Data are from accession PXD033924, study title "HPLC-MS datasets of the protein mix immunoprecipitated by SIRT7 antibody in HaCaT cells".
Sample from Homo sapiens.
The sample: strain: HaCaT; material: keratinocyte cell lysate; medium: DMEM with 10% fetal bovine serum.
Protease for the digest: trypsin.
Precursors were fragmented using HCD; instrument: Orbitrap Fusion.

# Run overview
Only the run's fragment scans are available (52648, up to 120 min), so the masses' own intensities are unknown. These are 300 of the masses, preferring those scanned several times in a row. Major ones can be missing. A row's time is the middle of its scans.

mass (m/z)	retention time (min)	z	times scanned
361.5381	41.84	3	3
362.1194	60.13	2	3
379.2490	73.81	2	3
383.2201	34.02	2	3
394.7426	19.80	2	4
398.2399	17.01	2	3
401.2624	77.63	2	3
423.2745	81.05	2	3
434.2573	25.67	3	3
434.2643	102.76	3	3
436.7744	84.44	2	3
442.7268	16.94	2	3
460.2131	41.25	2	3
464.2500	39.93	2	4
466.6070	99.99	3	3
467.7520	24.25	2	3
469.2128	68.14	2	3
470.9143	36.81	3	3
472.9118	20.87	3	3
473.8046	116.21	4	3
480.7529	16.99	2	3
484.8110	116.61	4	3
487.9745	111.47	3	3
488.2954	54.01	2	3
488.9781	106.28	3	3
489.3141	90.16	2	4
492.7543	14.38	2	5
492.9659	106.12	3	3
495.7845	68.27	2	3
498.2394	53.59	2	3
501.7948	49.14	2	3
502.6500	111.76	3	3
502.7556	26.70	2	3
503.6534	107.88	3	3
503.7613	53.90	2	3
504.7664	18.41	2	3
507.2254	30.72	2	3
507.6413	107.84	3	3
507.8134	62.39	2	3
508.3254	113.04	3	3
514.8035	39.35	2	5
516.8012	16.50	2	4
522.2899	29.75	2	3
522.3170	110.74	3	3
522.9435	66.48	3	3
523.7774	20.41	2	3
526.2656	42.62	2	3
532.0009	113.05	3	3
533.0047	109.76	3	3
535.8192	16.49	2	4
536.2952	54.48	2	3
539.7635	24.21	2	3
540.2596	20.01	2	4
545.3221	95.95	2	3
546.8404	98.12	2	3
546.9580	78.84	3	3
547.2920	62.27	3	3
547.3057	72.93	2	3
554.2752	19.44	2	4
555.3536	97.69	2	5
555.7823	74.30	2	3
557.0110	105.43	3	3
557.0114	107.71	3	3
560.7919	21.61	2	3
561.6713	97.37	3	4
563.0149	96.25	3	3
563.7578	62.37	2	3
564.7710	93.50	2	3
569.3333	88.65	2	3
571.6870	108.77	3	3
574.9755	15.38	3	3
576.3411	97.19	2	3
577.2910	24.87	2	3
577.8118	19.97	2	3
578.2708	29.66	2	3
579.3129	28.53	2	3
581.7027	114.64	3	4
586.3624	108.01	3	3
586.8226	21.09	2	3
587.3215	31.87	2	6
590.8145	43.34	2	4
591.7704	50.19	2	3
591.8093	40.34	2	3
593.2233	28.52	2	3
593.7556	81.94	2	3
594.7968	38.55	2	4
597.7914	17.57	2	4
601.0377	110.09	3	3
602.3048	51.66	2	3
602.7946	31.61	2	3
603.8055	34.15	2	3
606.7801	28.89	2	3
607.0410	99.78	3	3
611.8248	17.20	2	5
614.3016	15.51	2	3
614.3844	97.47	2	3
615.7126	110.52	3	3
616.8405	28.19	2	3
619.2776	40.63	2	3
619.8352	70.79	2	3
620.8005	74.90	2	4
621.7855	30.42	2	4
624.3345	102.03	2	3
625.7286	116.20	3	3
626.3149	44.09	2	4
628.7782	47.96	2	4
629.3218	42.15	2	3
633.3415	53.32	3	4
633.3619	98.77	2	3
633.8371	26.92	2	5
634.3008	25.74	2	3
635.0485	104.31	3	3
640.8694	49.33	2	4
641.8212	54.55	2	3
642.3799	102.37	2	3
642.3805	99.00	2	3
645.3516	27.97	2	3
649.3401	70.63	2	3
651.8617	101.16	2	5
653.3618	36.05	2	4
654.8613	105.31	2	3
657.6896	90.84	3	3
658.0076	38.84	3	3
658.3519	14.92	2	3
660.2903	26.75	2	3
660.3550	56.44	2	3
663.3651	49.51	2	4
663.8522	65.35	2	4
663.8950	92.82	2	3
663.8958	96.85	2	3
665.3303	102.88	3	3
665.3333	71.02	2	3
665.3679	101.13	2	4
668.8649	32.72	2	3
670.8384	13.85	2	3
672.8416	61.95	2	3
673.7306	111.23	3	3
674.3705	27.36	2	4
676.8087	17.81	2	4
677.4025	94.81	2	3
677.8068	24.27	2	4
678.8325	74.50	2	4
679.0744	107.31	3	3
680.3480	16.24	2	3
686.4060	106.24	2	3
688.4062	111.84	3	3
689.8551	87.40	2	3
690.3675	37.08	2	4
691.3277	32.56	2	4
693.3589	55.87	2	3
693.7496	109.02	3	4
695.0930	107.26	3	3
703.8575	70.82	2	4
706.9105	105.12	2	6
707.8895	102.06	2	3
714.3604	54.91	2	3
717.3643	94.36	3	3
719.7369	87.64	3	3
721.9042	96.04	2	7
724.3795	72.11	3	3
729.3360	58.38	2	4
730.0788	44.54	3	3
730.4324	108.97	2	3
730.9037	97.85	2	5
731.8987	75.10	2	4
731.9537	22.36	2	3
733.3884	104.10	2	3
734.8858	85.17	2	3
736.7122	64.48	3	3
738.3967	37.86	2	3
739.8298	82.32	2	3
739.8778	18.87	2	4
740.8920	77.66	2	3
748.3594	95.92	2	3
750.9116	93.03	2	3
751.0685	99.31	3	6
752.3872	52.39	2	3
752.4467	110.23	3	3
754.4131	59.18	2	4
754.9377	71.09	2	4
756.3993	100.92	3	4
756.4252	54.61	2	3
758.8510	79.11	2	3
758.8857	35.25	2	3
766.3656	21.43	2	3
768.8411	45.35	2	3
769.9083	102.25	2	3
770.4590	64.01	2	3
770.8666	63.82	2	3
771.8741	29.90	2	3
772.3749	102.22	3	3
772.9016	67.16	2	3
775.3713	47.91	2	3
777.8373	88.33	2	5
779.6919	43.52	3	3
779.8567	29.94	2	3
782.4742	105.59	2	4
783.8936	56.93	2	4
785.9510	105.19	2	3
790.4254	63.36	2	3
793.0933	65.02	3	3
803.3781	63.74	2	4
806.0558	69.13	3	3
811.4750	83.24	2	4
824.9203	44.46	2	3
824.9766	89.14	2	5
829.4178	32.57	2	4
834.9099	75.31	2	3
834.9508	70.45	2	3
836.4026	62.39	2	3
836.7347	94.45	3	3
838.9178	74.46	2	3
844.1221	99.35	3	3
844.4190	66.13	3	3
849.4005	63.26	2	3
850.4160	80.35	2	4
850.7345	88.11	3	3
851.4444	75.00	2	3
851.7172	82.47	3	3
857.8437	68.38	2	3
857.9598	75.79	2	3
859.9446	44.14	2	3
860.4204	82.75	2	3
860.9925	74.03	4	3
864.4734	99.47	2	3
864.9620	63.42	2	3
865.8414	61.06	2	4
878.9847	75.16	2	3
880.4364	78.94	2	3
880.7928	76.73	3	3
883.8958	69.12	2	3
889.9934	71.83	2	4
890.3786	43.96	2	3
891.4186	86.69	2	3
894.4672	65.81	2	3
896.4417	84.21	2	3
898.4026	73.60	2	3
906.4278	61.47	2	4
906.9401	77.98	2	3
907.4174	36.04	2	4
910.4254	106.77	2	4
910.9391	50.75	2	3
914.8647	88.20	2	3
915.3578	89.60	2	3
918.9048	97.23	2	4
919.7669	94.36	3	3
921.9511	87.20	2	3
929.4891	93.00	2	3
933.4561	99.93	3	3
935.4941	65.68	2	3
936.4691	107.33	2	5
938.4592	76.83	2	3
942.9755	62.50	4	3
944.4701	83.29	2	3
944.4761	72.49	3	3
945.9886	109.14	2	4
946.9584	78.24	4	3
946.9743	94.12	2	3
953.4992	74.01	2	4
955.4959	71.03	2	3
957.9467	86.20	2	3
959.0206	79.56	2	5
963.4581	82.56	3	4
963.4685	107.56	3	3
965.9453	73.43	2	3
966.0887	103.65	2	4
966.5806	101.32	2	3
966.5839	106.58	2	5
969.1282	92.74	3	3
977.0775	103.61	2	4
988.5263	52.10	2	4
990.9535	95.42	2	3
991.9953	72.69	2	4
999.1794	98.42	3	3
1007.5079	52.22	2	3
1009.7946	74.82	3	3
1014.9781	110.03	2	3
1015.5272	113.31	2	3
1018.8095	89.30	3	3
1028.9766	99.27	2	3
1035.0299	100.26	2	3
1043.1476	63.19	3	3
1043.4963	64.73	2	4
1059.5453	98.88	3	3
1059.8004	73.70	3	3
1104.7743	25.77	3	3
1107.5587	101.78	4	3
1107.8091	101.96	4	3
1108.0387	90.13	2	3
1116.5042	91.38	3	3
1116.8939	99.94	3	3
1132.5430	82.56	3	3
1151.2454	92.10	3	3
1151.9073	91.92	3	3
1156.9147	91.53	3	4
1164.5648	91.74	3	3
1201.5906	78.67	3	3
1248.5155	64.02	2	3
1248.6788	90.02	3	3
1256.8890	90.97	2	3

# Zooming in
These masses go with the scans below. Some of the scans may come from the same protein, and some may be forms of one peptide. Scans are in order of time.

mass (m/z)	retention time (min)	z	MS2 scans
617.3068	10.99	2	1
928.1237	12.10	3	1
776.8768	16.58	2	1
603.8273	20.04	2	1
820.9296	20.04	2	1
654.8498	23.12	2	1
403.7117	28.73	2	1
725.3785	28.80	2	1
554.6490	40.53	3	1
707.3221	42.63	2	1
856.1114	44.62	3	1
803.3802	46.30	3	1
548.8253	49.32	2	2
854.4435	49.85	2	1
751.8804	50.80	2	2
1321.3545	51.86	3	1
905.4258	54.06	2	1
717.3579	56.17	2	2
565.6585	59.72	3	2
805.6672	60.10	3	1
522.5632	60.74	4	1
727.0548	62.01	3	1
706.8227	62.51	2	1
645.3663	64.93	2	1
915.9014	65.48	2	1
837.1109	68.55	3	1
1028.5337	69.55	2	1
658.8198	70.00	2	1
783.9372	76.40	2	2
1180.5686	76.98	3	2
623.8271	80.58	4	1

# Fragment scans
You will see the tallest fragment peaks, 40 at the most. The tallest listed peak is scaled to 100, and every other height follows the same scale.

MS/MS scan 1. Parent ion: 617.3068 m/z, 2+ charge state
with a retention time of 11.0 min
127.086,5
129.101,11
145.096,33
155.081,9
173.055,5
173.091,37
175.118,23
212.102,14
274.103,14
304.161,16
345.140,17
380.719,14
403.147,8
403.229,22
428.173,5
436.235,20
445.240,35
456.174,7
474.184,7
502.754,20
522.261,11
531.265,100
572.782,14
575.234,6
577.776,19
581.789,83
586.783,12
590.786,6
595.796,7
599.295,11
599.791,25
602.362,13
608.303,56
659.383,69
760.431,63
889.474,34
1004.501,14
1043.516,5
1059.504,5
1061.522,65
Peak assignments:
175.118 y1 +R
304.161 y2 +E
403.229 y3 +V
602.362 y5 +AK
659.383 y6 +G
760.431 y7 +T
380.719 y7^2
889.474 y8 +E
445.240 y8^2
1004.501 y9 +D
502.754 y9^2
1061.522 y10 +G
531.265 y10^2
581.789 y11^2 +T
173.091 b2 +AT
345.140 b4 +GD
474.184 b5 +E
575.234 b6 +T
1059.504 b11
436.235 y8-H2O^2
1043.516 y10-H2O
522.261 y10-H2O^2
572.782 y11-H2O^2
155.081 b2-H2O
212.102 b3-H2O
456.174 b5-H2O
145.096 a2
608.303 precursor-H2O^2
173.055 int(GD)
274.103 int(TGD)
403.147 int(TGDE)
ID: ATGDETGAKVER
Estimated confidence: 99%
Protein: Small ribosomal subunit protein eS1 (RPS3A, P61247)

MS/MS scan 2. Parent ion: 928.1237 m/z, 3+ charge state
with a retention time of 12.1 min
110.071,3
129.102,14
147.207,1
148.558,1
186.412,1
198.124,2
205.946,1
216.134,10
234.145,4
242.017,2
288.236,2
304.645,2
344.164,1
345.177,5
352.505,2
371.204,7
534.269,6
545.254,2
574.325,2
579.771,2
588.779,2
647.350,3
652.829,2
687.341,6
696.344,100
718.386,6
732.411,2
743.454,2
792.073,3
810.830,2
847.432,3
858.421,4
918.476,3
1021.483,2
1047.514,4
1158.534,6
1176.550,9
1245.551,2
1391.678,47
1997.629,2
Peak assignments:
345.177 y5^2
1047.514 b18^2
534.269 y4-H2O
110.071 immonium H
ID: KPPLLDRPGEGSYNRYYSHVDYR
Estimated confidence: 30%
Other possibilities: GFVDILTYIHTMNVMITNTNNGWK, probability 20%

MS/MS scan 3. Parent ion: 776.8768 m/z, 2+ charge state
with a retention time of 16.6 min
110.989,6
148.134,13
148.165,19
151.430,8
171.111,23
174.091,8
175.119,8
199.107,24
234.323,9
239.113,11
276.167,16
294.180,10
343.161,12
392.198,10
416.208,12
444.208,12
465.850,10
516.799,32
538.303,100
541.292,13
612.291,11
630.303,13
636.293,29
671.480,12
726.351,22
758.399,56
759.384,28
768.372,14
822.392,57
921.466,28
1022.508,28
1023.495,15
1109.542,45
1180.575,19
Peak assignments:
175.119 y1 +R
276.167 y2 +T
636.293 y6
822.392 y8 +SV
921.466 y9 +V
1022.508 y10 +T
1109.542 y11 +S
1180.575 y12 +A
726.351 y15^2 +PSS
199.107 b2 +TP
444.208 b5 +SSA
171.111 a2
343.161 int(PSSA)
ID: TPSSASTVSVGSSETR
Estimated confidence: 99%
Protein: Tumor protein 63 (TP63, Q9H3D4)

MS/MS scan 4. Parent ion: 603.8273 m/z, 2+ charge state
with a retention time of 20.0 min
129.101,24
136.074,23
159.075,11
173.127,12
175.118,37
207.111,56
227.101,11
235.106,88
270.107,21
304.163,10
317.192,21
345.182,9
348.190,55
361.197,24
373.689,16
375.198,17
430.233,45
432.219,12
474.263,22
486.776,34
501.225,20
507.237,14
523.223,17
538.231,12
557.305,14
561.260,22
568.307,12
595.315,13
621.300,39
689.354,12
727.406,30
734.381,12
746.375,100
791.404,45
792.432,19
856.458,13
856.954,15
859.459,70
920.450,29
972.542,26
Peak assignments:
175.118 y1 +R
317.192 y3 +AA
432.219 y4 +D
561.260 y5 +E
689.354 y6 +K
345.182 y6^2
746.375 y7 +G
373.689 y7^2
859.459 y8 +L
430.233 y8^2
972.542 y9 +L
486.776 y9^2
568.307 y10^2 +Y
235.106 b2 +AY
348.190 b3 +L
207.111 a2
595.315 precursor-NH3^2
136.074 immonium Y
ID: AYLLGKEDAAR
Estimated confidence: 99%
Protein: Sequestosome-1 (SQSTM1, Q13501)

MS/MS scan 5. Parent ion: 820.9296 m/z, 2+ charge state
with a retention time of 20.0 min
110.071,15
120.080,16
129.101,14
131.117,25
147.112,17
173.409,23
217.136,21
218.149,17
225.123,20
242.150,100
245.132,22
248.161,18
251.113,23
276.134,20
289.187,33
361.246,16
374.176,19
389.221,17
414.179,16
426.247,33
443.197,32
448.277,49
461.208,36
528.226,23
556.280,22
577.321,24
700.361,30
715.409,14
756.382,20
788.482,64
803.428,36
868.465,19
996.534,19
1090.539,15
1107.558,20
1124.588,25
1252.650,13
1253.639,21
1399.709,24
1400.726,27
Peak assignments:
147.112 y1 +K
218.149 y2 +A
289.187 y3 +A
426.247 y4 +H
868.465 y8
996.534 y9 +Q
1124.588 y10 +Q
1252.650 y11 +Q
1399.709 y12 +F
700.361 y12^2
242.150 b2 +LQ
389.221 b3 +F
129.101 y1-H2O
1107.558 y10-NH3
225.123 b2-NH3
756.382 b6-NH3
276.134 int(QF)
110.071 immonium H
120.080 immonium F
ID: LQFQQQQNSIHAAK
Estimated confidence: 99%
Protein: Zinc finger CCCH domain-containing protein 14 (ZC3H14, Q6PJT7)

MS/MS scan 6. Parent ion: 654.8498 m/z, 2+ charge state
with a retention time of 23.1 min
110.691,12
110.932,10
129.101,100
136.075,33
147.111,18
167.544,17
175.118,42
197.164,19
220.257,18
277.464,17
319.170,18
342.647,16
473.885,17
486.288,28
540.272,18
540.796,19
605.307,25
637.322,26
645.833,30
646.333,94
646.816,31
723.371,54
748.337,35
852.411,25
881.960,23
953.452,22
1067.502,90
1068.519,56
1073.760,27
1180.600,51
Peak assignments:
175.118 y1 +R
319.170 y3 +SG
723.371 y7
852.411 y8 +E
953.452 y9 +T
1067.502 y10 +N
645.833 precursor-H2O^2
646.333 precursor-NH3^2
ID: KLNTETFGVSGR
Estimated confidence: 99%
Protein: Isoform 2 of Protein LSM14 homolog B (LSM14B, Q9BX40-2) (or a close relative)

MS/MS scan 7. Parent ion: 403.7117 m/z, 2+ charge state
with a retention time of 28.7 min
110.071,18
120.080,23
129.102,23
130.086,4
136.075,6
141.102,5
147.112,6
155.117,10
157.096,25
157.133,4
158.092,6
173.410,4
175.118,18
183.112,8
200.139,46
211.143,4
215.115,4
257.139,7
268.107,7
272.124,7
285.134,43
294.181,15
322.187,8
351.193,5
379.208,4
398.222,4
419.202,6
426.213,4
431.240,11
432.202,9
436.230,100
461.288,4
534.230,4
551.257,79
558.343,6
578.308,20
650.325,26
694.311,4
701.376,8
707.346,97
Peak assignments: no assignments
ID: no peptide assigned

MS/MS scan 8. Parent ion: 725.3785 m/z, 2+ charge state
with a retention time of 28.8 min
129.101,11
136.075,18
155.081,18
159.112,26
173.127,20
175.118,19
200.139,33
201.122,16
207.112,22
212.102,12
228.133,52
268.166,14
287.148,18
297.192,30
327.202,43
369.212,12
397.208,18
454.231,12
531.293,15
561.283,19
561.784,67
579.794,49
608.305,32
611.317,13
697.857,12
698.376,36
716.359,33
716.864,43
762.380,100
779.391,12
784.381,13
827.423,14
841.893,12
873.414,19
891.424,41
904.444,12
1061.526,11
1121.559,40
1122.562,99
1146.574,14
Peak assignments:
175.118 y1 +R
904.444 y8
1146.574 y10 +EI
287.148 b2-NH3
716.359 precursor-H2O^2
716.864 precursor-NH3^2
ID: FREIQQELSSGR
Estimated confidence: 90%
Protein: Protein SON (SON, P18583)

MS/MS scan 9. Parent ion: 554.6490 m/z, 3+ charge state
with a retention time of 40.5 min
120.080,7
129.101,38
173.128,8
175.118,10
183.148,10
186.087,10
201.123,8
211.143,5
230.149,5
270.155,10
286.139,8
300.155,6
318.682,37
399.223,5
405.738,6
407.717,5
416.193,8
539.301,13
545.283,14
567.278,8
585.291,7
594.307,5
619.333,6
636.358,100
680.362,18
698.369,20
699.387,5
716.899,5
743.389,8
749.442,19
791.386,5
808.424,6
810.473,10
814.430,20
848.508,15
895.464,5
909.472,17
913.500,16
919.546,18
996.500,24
Peak assignments:
175.118 y1 +R
539.301 y4 +HNI
270.155 y4^2
636.358 y5 +P
318.682 y5^2
749.442 y6 +L
848.508 y7 +V
919.546 y8 +A
716.899 y13^2
230.149 b2 +TK
743.389 b7
814.430 b8 +A
407.717 b8^2
913.500 b9 +V
619.333 y5-NH3
183.148 int(LP-CO)
211.143 int(LP)
286.139 int(DGL)
300.155 int(GLE)
399.223 int(GLEV)
ID: TKDGLEVAVLPHNIR
Estimated confidence: 99%
Protein: Protein RRP5 homolog (PDCD11, Q14690)
Likely co-fragmented peptide: ISTQLDFASK [z=2] - b2 201.123, y5 567.278, y6 680.362, y7 808.424, y8 909.472, y9 996.500

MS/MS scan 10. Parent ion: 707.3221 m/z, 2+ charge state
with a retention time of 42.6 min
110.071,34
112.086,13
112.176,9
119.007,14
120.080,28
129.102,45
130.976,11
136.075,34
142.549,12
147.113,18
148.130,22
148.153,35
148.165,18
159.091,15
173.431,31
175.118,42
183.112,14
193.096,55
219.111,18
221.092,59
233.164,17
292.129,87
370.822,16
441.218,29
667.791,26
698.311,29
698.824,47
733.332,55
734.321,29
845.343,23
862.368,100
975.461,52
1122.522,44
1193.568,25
Peak assignments:
175.118 y1 +R
441.218 y3 +HE
733.332 y5 +YE
862.368 y6 +E
975.461 y7 +I
1122.522 y8 +F
1193.568 y9 +A
221.092 b2 +GY
292.129 b3 +A
845.343 y6-NH3
193.096 a2
698.311 precursor-H2O^2
219.111 int(AF)
110.071 immonium H
112.086 immonium R-NH3
120.080 immonium F
136.075 immonium Y
ID: GYAFIEYEHER
Estimated confidence: 99%
Protein: U1 small nuclear ribonucleoprotein 70 kDa (SNRNP70, P08621)

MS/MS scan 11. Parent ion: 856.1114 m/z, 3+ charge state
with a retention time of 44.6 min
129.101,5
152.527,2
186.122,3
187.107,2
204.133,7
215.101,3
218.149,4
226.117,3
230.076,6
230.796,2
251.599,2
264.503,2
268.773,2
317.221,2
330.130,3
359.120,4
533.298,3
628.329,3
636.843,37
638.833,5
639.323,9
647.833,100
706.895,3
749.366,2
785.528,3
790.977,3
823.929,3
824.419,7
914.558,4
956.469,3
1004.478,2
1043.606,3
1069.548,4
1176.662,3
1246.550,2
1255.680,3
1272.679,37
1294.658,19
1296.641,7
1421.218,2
Peak assignments:
1294.658 y12
647.833 y12^2
1272.679 b13
129.101 y1-H2O
638.833 y12-H2O^2
639.323 y12-NH3^2
ID: MAPYGPLAASSLLSQQYAASLGLEK
Estimated confidence: 60%
Protein: Isoform 2 of Protein LSM14 homolog B (LSM14B, Q9BX40-2) (or a close relative), if the peptide is right

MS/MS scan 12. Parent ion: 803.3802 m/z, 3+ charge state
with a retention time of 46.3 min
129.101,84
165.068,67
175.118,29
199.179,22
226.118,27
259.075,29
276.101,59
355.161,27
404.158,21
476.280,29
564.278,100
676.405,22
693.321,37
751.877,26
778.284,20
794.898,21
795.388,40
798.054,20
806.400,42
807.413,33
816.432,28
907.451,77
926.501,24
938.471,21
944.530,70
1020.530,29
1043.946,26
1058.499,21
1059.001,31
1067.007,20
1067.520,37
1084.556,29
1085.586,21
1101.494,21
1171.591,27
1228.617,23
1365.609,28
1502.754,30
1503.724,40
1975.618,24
Peak assignments:
175.118 y1 +R
564.278 y4 +PYE
693.321 y5 +E
806.400 y6 +L
907.451 y7 +T
1020.530 y8 +L
1502.754 y12
751.877 y12^2
938.471 y15^2 +NMK
1067.007 y17^2 +QE
276.101 b2 +M[Oxidation]Q
404.158 b3 +Q
778.284 b6 +ENM
807.413 y13-NH3^2
1058.499 y17-NH3^2
259.075 b2-NH3
226.118 int(PQ)
355.161 int(PQE)
1059.001 y17-NH3^2 M+1
ID: M[Oxidation]QQENMKPQEQLTLEPYER
Estimated confidence: 99%
Protein: rRNA 2'-O-methyltransferase fibrillarin (FBL, P22087)

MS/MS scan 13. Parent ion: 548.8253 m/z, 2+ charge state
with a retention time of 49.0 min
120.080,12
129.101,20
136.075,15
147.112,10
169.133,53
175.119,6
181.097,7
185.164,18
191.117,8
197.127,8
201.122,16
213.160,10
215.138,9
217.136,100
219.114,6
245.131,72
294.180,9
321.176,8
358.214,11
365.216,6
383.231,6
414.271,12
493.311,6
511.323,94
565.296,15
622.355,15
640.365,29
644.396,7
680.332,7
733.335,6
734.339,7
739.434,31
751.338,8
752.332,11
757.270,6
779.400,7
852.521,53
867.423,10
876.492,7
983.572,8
Peak assignments:
147.112 y1 +K
414.271 y4 +PVA
511.323 y5 +P
640.365 y6 +E
739.434 y7 +V
852.521 y8 +L
245.131 b2 +IM
358.214 b3 +L
129.101 y1-H2O
201.122 y2-NH3
622.355 y6-H2O
217.136 a2
169.133 int(PV-CO)
185.164 int(LV-CO)
197.127 int(PV)
213.160 int(LV)
294.180 int(PPV)
365.216 int(PPVA)
ID: IMLVEPPVAK
Estimated confidence: 99%
Protein: Protein SON (SON, P18583)

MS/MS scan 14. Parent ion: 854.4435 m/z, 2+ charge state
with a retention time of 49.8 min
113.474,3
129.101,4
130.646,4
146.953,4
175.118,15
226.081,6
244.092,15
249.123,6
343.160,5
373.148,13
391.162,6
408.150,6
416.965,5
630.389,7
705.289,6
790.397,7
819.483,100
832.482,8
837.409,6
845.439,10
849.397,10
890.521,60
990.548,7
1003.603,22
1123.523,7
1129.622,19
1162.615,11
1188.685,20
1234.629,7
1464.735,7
Peak assignments:
175.118 y1 +R
819.483 y7
890.521 y8 +A
1003.603 y9 +I
1188.685 y11 +GQ
391.162 b3 +EFN
705.289 b6 +EGQ
373.148 b3-H2O
249.123 a2
845.439 precursor-H2O^2
226.081 int(NE-H2O)
244.092 int(NE)
ID: EFNEGQIAPPSHLIR
Estimated confidence: 90%
Protein: Tumor protein 63 (TP63, Q9H3D4)

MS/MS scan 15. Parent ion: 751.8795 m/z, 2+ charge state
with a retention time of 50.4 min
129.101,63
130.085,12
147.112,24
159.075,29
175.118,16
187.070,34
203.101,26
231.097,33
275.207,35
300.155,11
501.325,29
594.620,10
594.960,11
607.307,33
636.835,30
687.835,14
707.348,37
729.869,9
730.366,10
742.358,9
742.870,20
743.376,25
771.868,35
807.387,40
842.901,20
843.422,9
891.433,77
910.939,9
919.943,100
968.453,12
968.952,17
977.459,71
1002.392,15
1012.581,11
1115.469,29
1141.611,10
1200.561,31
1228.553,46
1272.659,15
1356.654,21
Peak assignments:
147.112 y1 +K
275.207 y2 +K
1012.581 y8
1141.611 y9 +E
1272.659 y10 +M
636.835 y10^2
231.097 b2 +TE
1002.392 b8
1115.469 b9 +L
1228.553 b10 +I
1356.654 b11 +K
129.101 y1-H2O
130.085 y1-NH3
203.101 a2
1200.561 a10
742.870 precursor-H2O^2
743.376 precursor-NH3^2
ID: TEMENEFVLIKK with a sodium ion in place of a proton (+21.982 Da); the site is not settled
Estimated confidence: 90%
Protein: Keratin, type II cytoskeletal 8 (KRT8, P05787) (or a close relative)

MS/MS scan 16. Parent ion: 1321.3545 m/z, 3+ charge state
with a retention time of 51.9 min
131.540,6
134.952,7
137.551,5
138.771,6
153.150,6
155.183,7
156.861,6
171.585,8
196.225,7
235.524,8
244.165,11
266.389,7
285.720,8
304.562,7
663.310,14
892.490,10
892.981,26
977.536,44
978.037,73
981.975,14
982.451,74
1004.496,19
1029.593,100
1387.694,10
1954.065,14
Peak assignments: no assignments
ID: no confident match

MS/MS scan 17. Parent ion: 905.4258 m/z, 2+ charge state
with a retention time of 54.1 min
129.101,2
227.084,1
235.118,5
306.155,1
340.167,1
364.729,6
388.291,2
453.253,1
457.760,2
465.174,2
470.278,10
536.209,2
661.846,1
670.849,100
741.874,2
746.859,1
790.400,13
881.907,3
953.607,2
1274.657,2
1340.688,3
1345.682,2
Peak assignments:
388.291 y3 +KLK
1274.657 y10
1345.682 y11 +A
741.874 y12^2 +H
790.400 y13^2 +P
465.174 b4
536.209 b5 +A
129.101 y1-H2O
ID: DDPHAC[+71.0371]YSTVFDKLK
Estimated confidence: 90%
Protein: Albumin (ALB, P02769, Bos taurus), a common contaminant

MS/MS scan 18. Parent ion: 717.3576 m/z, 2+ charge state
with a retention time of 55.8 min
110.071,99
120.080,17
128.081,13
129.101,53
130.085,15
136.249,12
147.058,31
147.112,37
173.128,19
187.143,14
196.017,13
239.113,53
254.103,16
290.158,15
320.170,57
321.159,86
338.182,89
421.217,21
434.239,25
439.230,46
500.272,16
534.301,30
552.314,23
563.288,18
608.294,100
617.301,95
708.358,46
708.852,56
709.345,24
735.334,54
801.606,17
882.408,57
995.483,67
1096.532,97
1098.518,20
Peak assignments:
147.112 y1 +K
321.159 y2 +C[+71.0371]
434.239 y3 +L
563.288 y4 +E
735.334 y6 +GD
882.408 y7 +F
995.483 y8 +L
1096.532 y9 +T
617.301 y10^2 +H
338.182 b3 +SLH
439.230 b4 +T
552.314 b5 +L
129.101 y1-H2O
130.085 y1-NH3
608.294 y10-H2O^2
320.170 b3-H2O
421.217 b4-H2O
534.301 b5-H2O
173.128 a2
708.358 precursor-H2O^2
708.852 precursor-NH3^2
239.113 int(HT)
110.071 immonium H
120.080 immonium F
ID: SLHTLFGDELC[+71.0371]K
Estimated confidence: 90%
Protein: Albumin (ALB, P02769, Bos taurus), a common contaminant

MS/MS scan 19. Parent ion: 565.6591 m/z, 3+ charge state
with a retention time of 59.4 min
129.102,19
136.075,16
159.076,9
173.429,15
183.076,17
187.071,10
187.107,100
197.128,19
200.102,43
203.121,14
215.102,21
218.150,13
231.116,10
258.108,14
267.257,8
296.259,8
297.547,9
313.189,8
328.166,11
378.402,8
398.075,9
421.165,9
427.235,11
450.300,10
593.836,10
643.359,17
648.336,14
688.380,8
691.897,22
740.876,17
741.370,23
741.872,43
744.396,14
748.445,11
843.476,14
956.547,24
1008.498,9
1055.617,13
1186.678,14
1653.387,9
Peak assignments:
643.359 y5
744.396 y6 +T
843.476 y7 +V
956.547 y8 +I
1055.617 y9 +V
1186.678 y10 +M
593.836 y10^2
691.897 y12^2 +PV
748.445 y13^2 +L
200.102 b2 +AQ
313.189 b3 +L
129.102 y1-H2O
183.076 b2-NH3
ID: AQLPVMVIVTPQDRK
Estimated confidence: 99%
Protein: Nucleolar protein 6 (NOL6, Q9H6R4)

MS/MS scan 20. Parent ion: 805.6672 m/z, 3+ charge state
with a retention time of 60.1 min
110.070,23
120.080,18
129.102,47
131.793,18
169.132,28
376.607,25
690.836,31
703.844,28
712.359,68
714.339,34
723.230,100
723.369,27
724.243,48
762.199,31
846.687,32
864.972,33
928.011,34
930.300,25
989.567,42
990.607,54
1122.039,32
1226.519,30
Peak assignments: no assignments
ID: not identified

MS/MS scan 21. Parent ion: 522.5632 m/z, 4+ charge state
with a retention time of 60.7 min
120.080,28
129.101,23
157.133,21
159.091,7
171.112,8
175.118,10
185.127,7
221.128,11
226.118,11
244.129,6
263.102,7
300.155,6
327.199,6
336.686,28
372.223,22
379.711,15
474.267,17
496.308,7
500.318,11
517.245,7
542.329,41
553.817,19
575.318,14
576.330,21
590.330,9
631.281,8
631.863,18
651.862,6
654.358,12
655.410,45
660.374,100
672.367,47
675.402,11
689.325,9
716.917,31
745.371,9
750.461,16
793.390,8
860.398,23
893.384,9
Peak assignments:
372.223 y4
500.318 y5 +K
750.461 y7 +HI
496.308 y9^2 +QI
553.817 y10^2 +D
631.863 y12^2 +GV
660.374 y13^2 +G
716.917 y14^2 +L
542.329 b6
655.410 b7 +I
129.101 y1-H2O
651.862 y13-NH3^2
157.133 int(LA-CO)
171.112 int(LG)
185.127 int(LA)
226.118 int(PGA)
ID: SKLAAAILGGVDQIHIKPGAK
Estimated confidence: 90%
Protein: rRNA 2'-O-methyltransferase fibrillarin (FBL, P22087)

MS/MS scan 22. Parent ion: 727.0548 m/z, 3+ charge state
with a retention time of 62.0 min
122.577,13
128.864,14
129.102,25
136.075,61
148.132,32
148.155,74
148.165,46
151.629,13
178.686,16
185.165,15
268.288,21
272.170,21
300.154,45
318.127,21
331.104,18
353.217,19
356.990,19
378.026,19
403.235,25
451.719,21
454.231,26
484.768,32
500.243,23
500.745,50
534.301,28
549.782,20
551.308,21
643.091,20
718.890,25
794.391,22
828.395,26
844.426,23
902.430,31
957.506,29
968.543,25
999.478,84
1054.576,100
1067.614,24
Peak assignments:
902.430 y8
451.719 y8^2
999.478 y9 +P
500.243 y9^2
403.235 b8^2
968.543 b9 +Y
484.768 b9^2
1067.614 b10 +V
534.301 b10^2
129.102 y1-H2O
957.506 b18-H2O^2
136.075 immonium Y
ID: GPVRAPQVYVLPPPAEEMTK
Estimated confidence: 90%

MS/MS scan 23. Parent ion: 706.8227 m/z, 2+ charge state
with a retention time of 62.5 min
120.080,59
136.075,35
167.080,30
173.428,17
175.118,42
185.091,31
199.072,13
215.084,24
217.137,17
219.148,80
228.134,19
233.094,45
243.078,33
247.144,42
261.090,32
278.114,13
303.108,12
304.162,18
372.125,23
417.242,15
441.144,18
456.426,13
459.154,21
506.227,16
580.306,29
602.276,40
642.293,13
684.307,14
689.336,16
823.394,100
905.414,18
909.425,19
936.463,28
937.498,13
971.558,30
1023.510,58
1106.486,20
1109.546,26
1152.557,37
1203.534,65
Peak assignments:
175.118 y1 +R
304.162 y2 +E
417.242 y3 +I
580.306 y4 +Y
823.394 y6 +DQ
936.463 y7 +I
1023.510 y8 +S
1152.557 y9 +E
642.293 y10^2 +M
261.090 b2 +EM
243.078 b2-H2O
372.125 b3-H2O
459.154 b4-H2O
233.094 a2
136.075 immonium Y
ID: EMESIDQYIER
Estimated confidence: 99%
Protein: Nucleolar and spindle-associated protein 1 (NUSAP1, Q9BXS6)

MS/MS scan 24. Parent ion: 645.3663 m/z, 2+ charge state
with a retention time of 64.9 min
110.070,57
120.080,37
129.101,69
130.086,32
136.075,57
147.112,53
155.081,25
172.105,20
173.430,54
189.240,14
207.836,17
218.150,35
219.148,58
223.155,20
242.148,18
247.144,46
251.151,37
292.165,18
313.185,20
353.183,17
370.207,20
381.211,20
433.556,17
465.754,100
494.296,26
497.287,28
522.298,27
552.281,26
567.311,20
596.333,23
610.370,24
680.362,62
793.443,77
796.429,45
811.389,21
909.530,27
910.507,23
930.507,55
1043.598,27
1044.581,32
Peak assignments:
147.112 y1 +K
218.150 y2 +A
381.211 y3 +Y
494.296 y4 +I
680.362 y6 +AD
793.443 y7 +L
930.507 y8 +H
465.754 y8^2
1043.598 y9 +L
522.298 y9^2
247.144 b2 +VF
497.287 b4 +LH
610.370 b5 +L
796.429 b7 +AD
129.101 y1-H2O
130.086 y1-NH3
219.148 a2
223.155 int(LH-CO)
251.151 int(LH)
110.070 immonium H
120.080 immonium F
136.075 immonium Y
ID: VFLHLADIYAK
Estimated confidence: 99%
Protein: Protein RRP5 homolog (PDCD11, Q14690)

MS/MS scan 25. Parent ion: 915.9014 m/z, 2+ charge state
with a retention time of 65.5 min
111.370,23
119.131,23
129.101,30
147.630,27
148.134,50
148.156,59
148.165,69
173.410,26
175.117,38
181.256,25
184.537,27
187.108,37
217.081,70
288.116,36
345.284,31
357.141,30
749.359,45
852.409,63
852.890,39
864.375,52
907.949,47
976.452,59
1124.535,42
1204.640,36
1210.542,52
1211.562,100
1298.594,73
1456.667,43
Peak assignments: no assignments
ID: no confident match

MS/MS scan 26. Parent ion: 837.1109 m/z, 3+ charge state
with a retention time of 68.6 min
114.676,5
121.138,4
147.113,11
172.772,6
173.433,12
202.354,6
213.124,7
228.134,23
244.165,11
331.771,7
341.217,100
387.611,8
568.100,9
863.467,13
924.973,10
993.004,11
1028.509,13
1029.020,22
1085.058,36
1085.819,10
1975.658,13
Peak assignments:
147.113 y1 +K
244.165 y2 +P
993.004 y17^2
1028.509 y18^2 +A
228.134 b2 +LN
341.217 b3 +L
1085.058 b19^2
ID: LNLLAHSRPPVPEWDISQDPPK
Estimated confidence: 90%
Protein: Nucleolar protein 6 (NOL6, Q9H6R4)

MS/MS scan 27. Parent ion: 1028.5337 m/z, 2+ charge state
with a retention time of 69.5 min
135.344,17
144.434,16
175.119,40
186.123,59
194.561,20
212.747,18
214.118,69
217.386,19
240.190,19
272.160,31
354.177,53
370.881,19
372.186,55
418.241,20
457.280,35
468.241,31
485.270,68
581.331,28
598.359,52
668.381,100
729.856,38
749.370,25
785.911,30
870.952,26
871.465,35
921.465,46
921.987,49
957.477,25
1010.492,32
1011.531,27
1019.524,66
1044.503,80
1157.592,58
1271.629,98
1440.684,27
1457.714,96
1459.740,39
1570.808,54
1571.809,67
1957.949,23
Peak assignments: no assignments
ID: unknown

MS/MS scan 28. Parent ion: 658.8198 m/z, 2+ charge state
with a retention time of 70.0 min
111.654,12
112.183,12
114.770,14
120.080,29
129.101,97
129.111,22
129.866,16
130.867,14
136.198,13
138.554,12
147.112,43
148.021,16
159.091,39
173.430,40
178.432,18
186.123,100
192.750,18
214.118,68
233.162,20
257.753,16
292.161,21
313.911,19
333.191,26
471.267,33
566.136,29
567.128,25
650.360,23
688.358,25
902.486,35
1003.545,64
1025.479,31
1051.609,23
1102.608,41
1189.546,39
Peak assignments:
147.112 y1 +K
333.191 y2 +W
650.360 y5 +FGI
1025.479 y8 +EMD
292.161 b2 +KY
129.101 y1-H2O
120.080 immonium F
159.091 immonium W
ID: KYEMDFGIWK
Estimated confidence: 90%
Protein: Nuclear pore complex protein Nup107 (NUP107, P57740)

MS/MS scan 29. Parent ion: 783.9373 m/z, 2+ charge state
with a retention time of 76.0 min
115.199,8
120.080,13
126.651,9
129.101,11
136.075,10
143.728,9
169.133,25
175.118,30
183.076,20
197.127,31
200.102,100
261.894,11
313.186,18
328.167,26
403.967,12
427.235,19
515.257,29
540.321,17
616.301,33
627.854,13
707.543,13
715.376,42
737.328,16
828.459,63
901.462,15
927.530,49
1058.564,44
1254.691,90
Relative to scan 19, the neutral mass is about 128.10 Da lighter. Recurring here: that scan's b2 and b3. Moved by the same mass: scan 19's y5 to 515.257 (y4 here), y6 to 616.301 (y5 here), y7 to 715.376 (y6 here), y8 to 828.459 (y7 here), y9 to 927.530 (y8 here).
Peak assignments:
175.118 y1 +R
515.257 y4 +PQD
616.301 y5 +T
715.376 y6 +V
828.459 y7 +I
927.530 y8 +V
1058.564 y9 +M
1254.691 y11 +PV
627.854 y11^2
200.102 b2 +AQ
313.186 b3 +L
183.076 b2-NH3
169.133 int(PV-CO)
197.127 int(PV)
328.167 int(PVM)
427.235 int(PVMV)
540.321 int(PVMVI)
ID: AQLPVMVIVTPQDR
Estimated confidence: 99%
Protein: Nucleolar protein 6 (NOL6, Q9H6R4)

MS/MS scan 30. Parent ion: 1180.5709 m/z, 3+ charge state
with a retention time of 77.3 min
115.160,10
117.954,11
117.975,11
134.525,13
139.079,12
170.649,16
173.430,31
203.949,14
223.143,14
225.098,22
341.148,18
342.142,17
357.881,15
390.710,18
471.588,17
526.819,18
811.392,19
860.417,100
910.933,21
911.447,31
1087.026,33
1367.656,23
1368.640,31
Peak assignments:
860.417 y15^2
1087.026 y19^2
225.098 b2 +SH
1367.656 b12
910.933 b16^2
341.148 int(PEN)
ID: SHC[+71.0371]IAEVEKDAIPENLPPLTADFAEDKDVC[+71.0371]K
Estimated confidence: 60%
Protein: Albumin (ALB, P02769, Bos taurus), a common contaminant, if the peptide is right

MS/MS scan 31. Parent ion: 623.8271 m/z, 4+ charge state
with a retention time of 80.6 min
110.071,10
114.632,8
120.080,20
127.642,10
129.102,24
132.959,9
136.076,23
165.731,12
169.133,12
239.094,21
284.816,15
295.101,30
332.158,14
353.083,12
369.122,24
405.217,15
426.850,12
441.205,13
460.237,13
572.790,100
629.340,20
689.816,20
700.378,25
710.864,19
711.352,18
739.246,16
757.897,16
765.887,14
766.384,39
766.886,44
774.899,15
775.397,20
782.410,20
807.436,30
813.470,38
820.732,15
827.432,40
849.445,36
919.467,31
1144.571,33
Peak assignments:
782.410 y6
919.467 y7 +H
460.237 y7^2
1144.571 y9 +PQ
572.790 y9^2
629.340 y10^2 +L
710.864 y11^2 +Y
774.899 y12^2 +Q
700.378 b6
813.470 b7 +L
765.887 y12-H2O^2
766.384 y12-NH3^2
405.217 int(QYL)
110.071 immonium H
136.076 immonium Y
766.886 y12-NH3^2 M+1
775.397 y12^2 M+1
ID: IKESLELMQYLPQHTIETYR
Estimated confidence: 90%
Protein: Tumor protein 63 (TP63, Q9H3D4)

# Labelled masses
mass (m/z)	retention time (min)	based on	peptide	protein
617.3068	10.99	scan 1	ATGDETGAKVER	RPS3A
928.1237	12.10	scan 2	KPPLLDRPGEGSYNRYYSHVDYR (only a guess)	-
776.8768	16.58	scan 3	TPSSASTVSVGSSETR	TP63
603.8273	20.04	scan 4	AYLLGKEDAAR	SQSTM1
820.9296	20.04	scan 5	LQFQQQQNSIHAAK	ZC3H14
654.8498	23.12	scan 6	KLNTETFGVSGR	LSM14B (or a close relative)
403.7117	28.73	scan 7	unknown	-
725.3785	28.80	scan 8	FREIQQELSSGR	SON
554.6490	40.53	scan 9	TKDGLEVAVLPHNIR	PDCD11
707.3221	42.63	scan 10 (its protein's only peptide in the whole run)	GYAFIEYEHER	SNRNP70 (rests on one peptide)
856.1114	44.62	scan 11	MAPYGPLAASSLLSQQYAASLGLEK (uncertain)	LSM14B (or a close relative), if the peptide is right
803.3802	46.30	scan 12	M[Oxidation]QQENMKPQEQLTLEPYER	FBL
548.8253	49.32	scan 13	IMLVEPPVAK	SON
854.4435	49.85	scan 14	EFNEGQIAPPSHLIR	TP63
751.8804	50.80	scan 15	TEMENEFVLIKK and a sodium ion in place of a proton (+21.982 Da), position not fixed by the fragments	KRT8 (or a close relative)
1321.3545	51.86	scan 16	unknown	-
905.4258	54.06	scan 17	DDPHAC[+71.0371]YSTVFDKLK	ALB of Bos taurus, a contaminant
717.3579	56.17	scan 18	SLHTLFGDELC[+71.0371]K	ALB of Bos taurus, a contaminant
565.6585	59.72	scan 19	AQLPVMVIVTPQDRK	NOL6
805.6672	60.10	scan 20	unknown	-
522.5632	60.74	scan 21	SKLAAAILGGVDQIHIKPGAK	FBL
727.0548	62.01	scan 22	GPVRAPQVYVLPPPAEEMTK	-
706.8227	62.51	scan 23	EMESIDQYIER	NUSAP1
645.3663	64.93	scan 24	VFLHLADIYAK	PDCD11
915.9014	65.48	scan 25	unknown	-
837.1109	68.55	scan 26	LNLLAHSRPPVPEWDISQDPPK	NOL6
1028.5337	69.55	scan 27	unknown	-
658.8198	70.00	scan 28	KYEMDFGIWK	NUP107
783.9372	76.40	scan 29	AQLPVMVIVTPQDR	NOL6
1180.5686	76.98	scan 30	SHC[+71.0371]IAEVEKDAIPENLPPLTADFAEDKDVC[+71.0371]K (uncertain)	ALB of Bos taurus, a contaminant, if the peptide is right
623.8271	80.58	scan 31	IKESLELMQYLPQHTIETYR	TP63

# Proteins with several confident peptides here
- Scans 3, 14 and 31: 3 peptides of Tumor protein 63 (TP63, Q9H3D4). These scans cover residues 252-266, 417-436 and 619-634 of its 680 residues.
- Scans 8 and 13: 2 peptides of Protein SON (SON, P18583). These scans cover residues 17-28 and 289-298 of its 2426 residues.
- Scans 9 and 24: 2 peptides of Protein RRP5 homolog (PDCD11, Q14690). These scans cover residues 647-661 and 1693-1703 of its 1871 residues.
- Scans 12 and 21: 2 peptides of rRNA 2'-O-methyltransferase fibrillarin (FBL, P22087). These scans cover residues 142-162 and 286-304 of its 321 residues.
- Scans 17 and 18: 2 peptides of Albumin (ALB, P02769, Bos taurus), a common contaminant. These scans cover residues 89-100 and 387-401 of its 607 residues. Scan 30 may belong here too.
- Scans 19, 26 and 29: 3 peptides of Nucleolar protein 6 (NOL6, Q9H6R4). These scans cover residues 522-543 and 942-956 of its 1146 residues.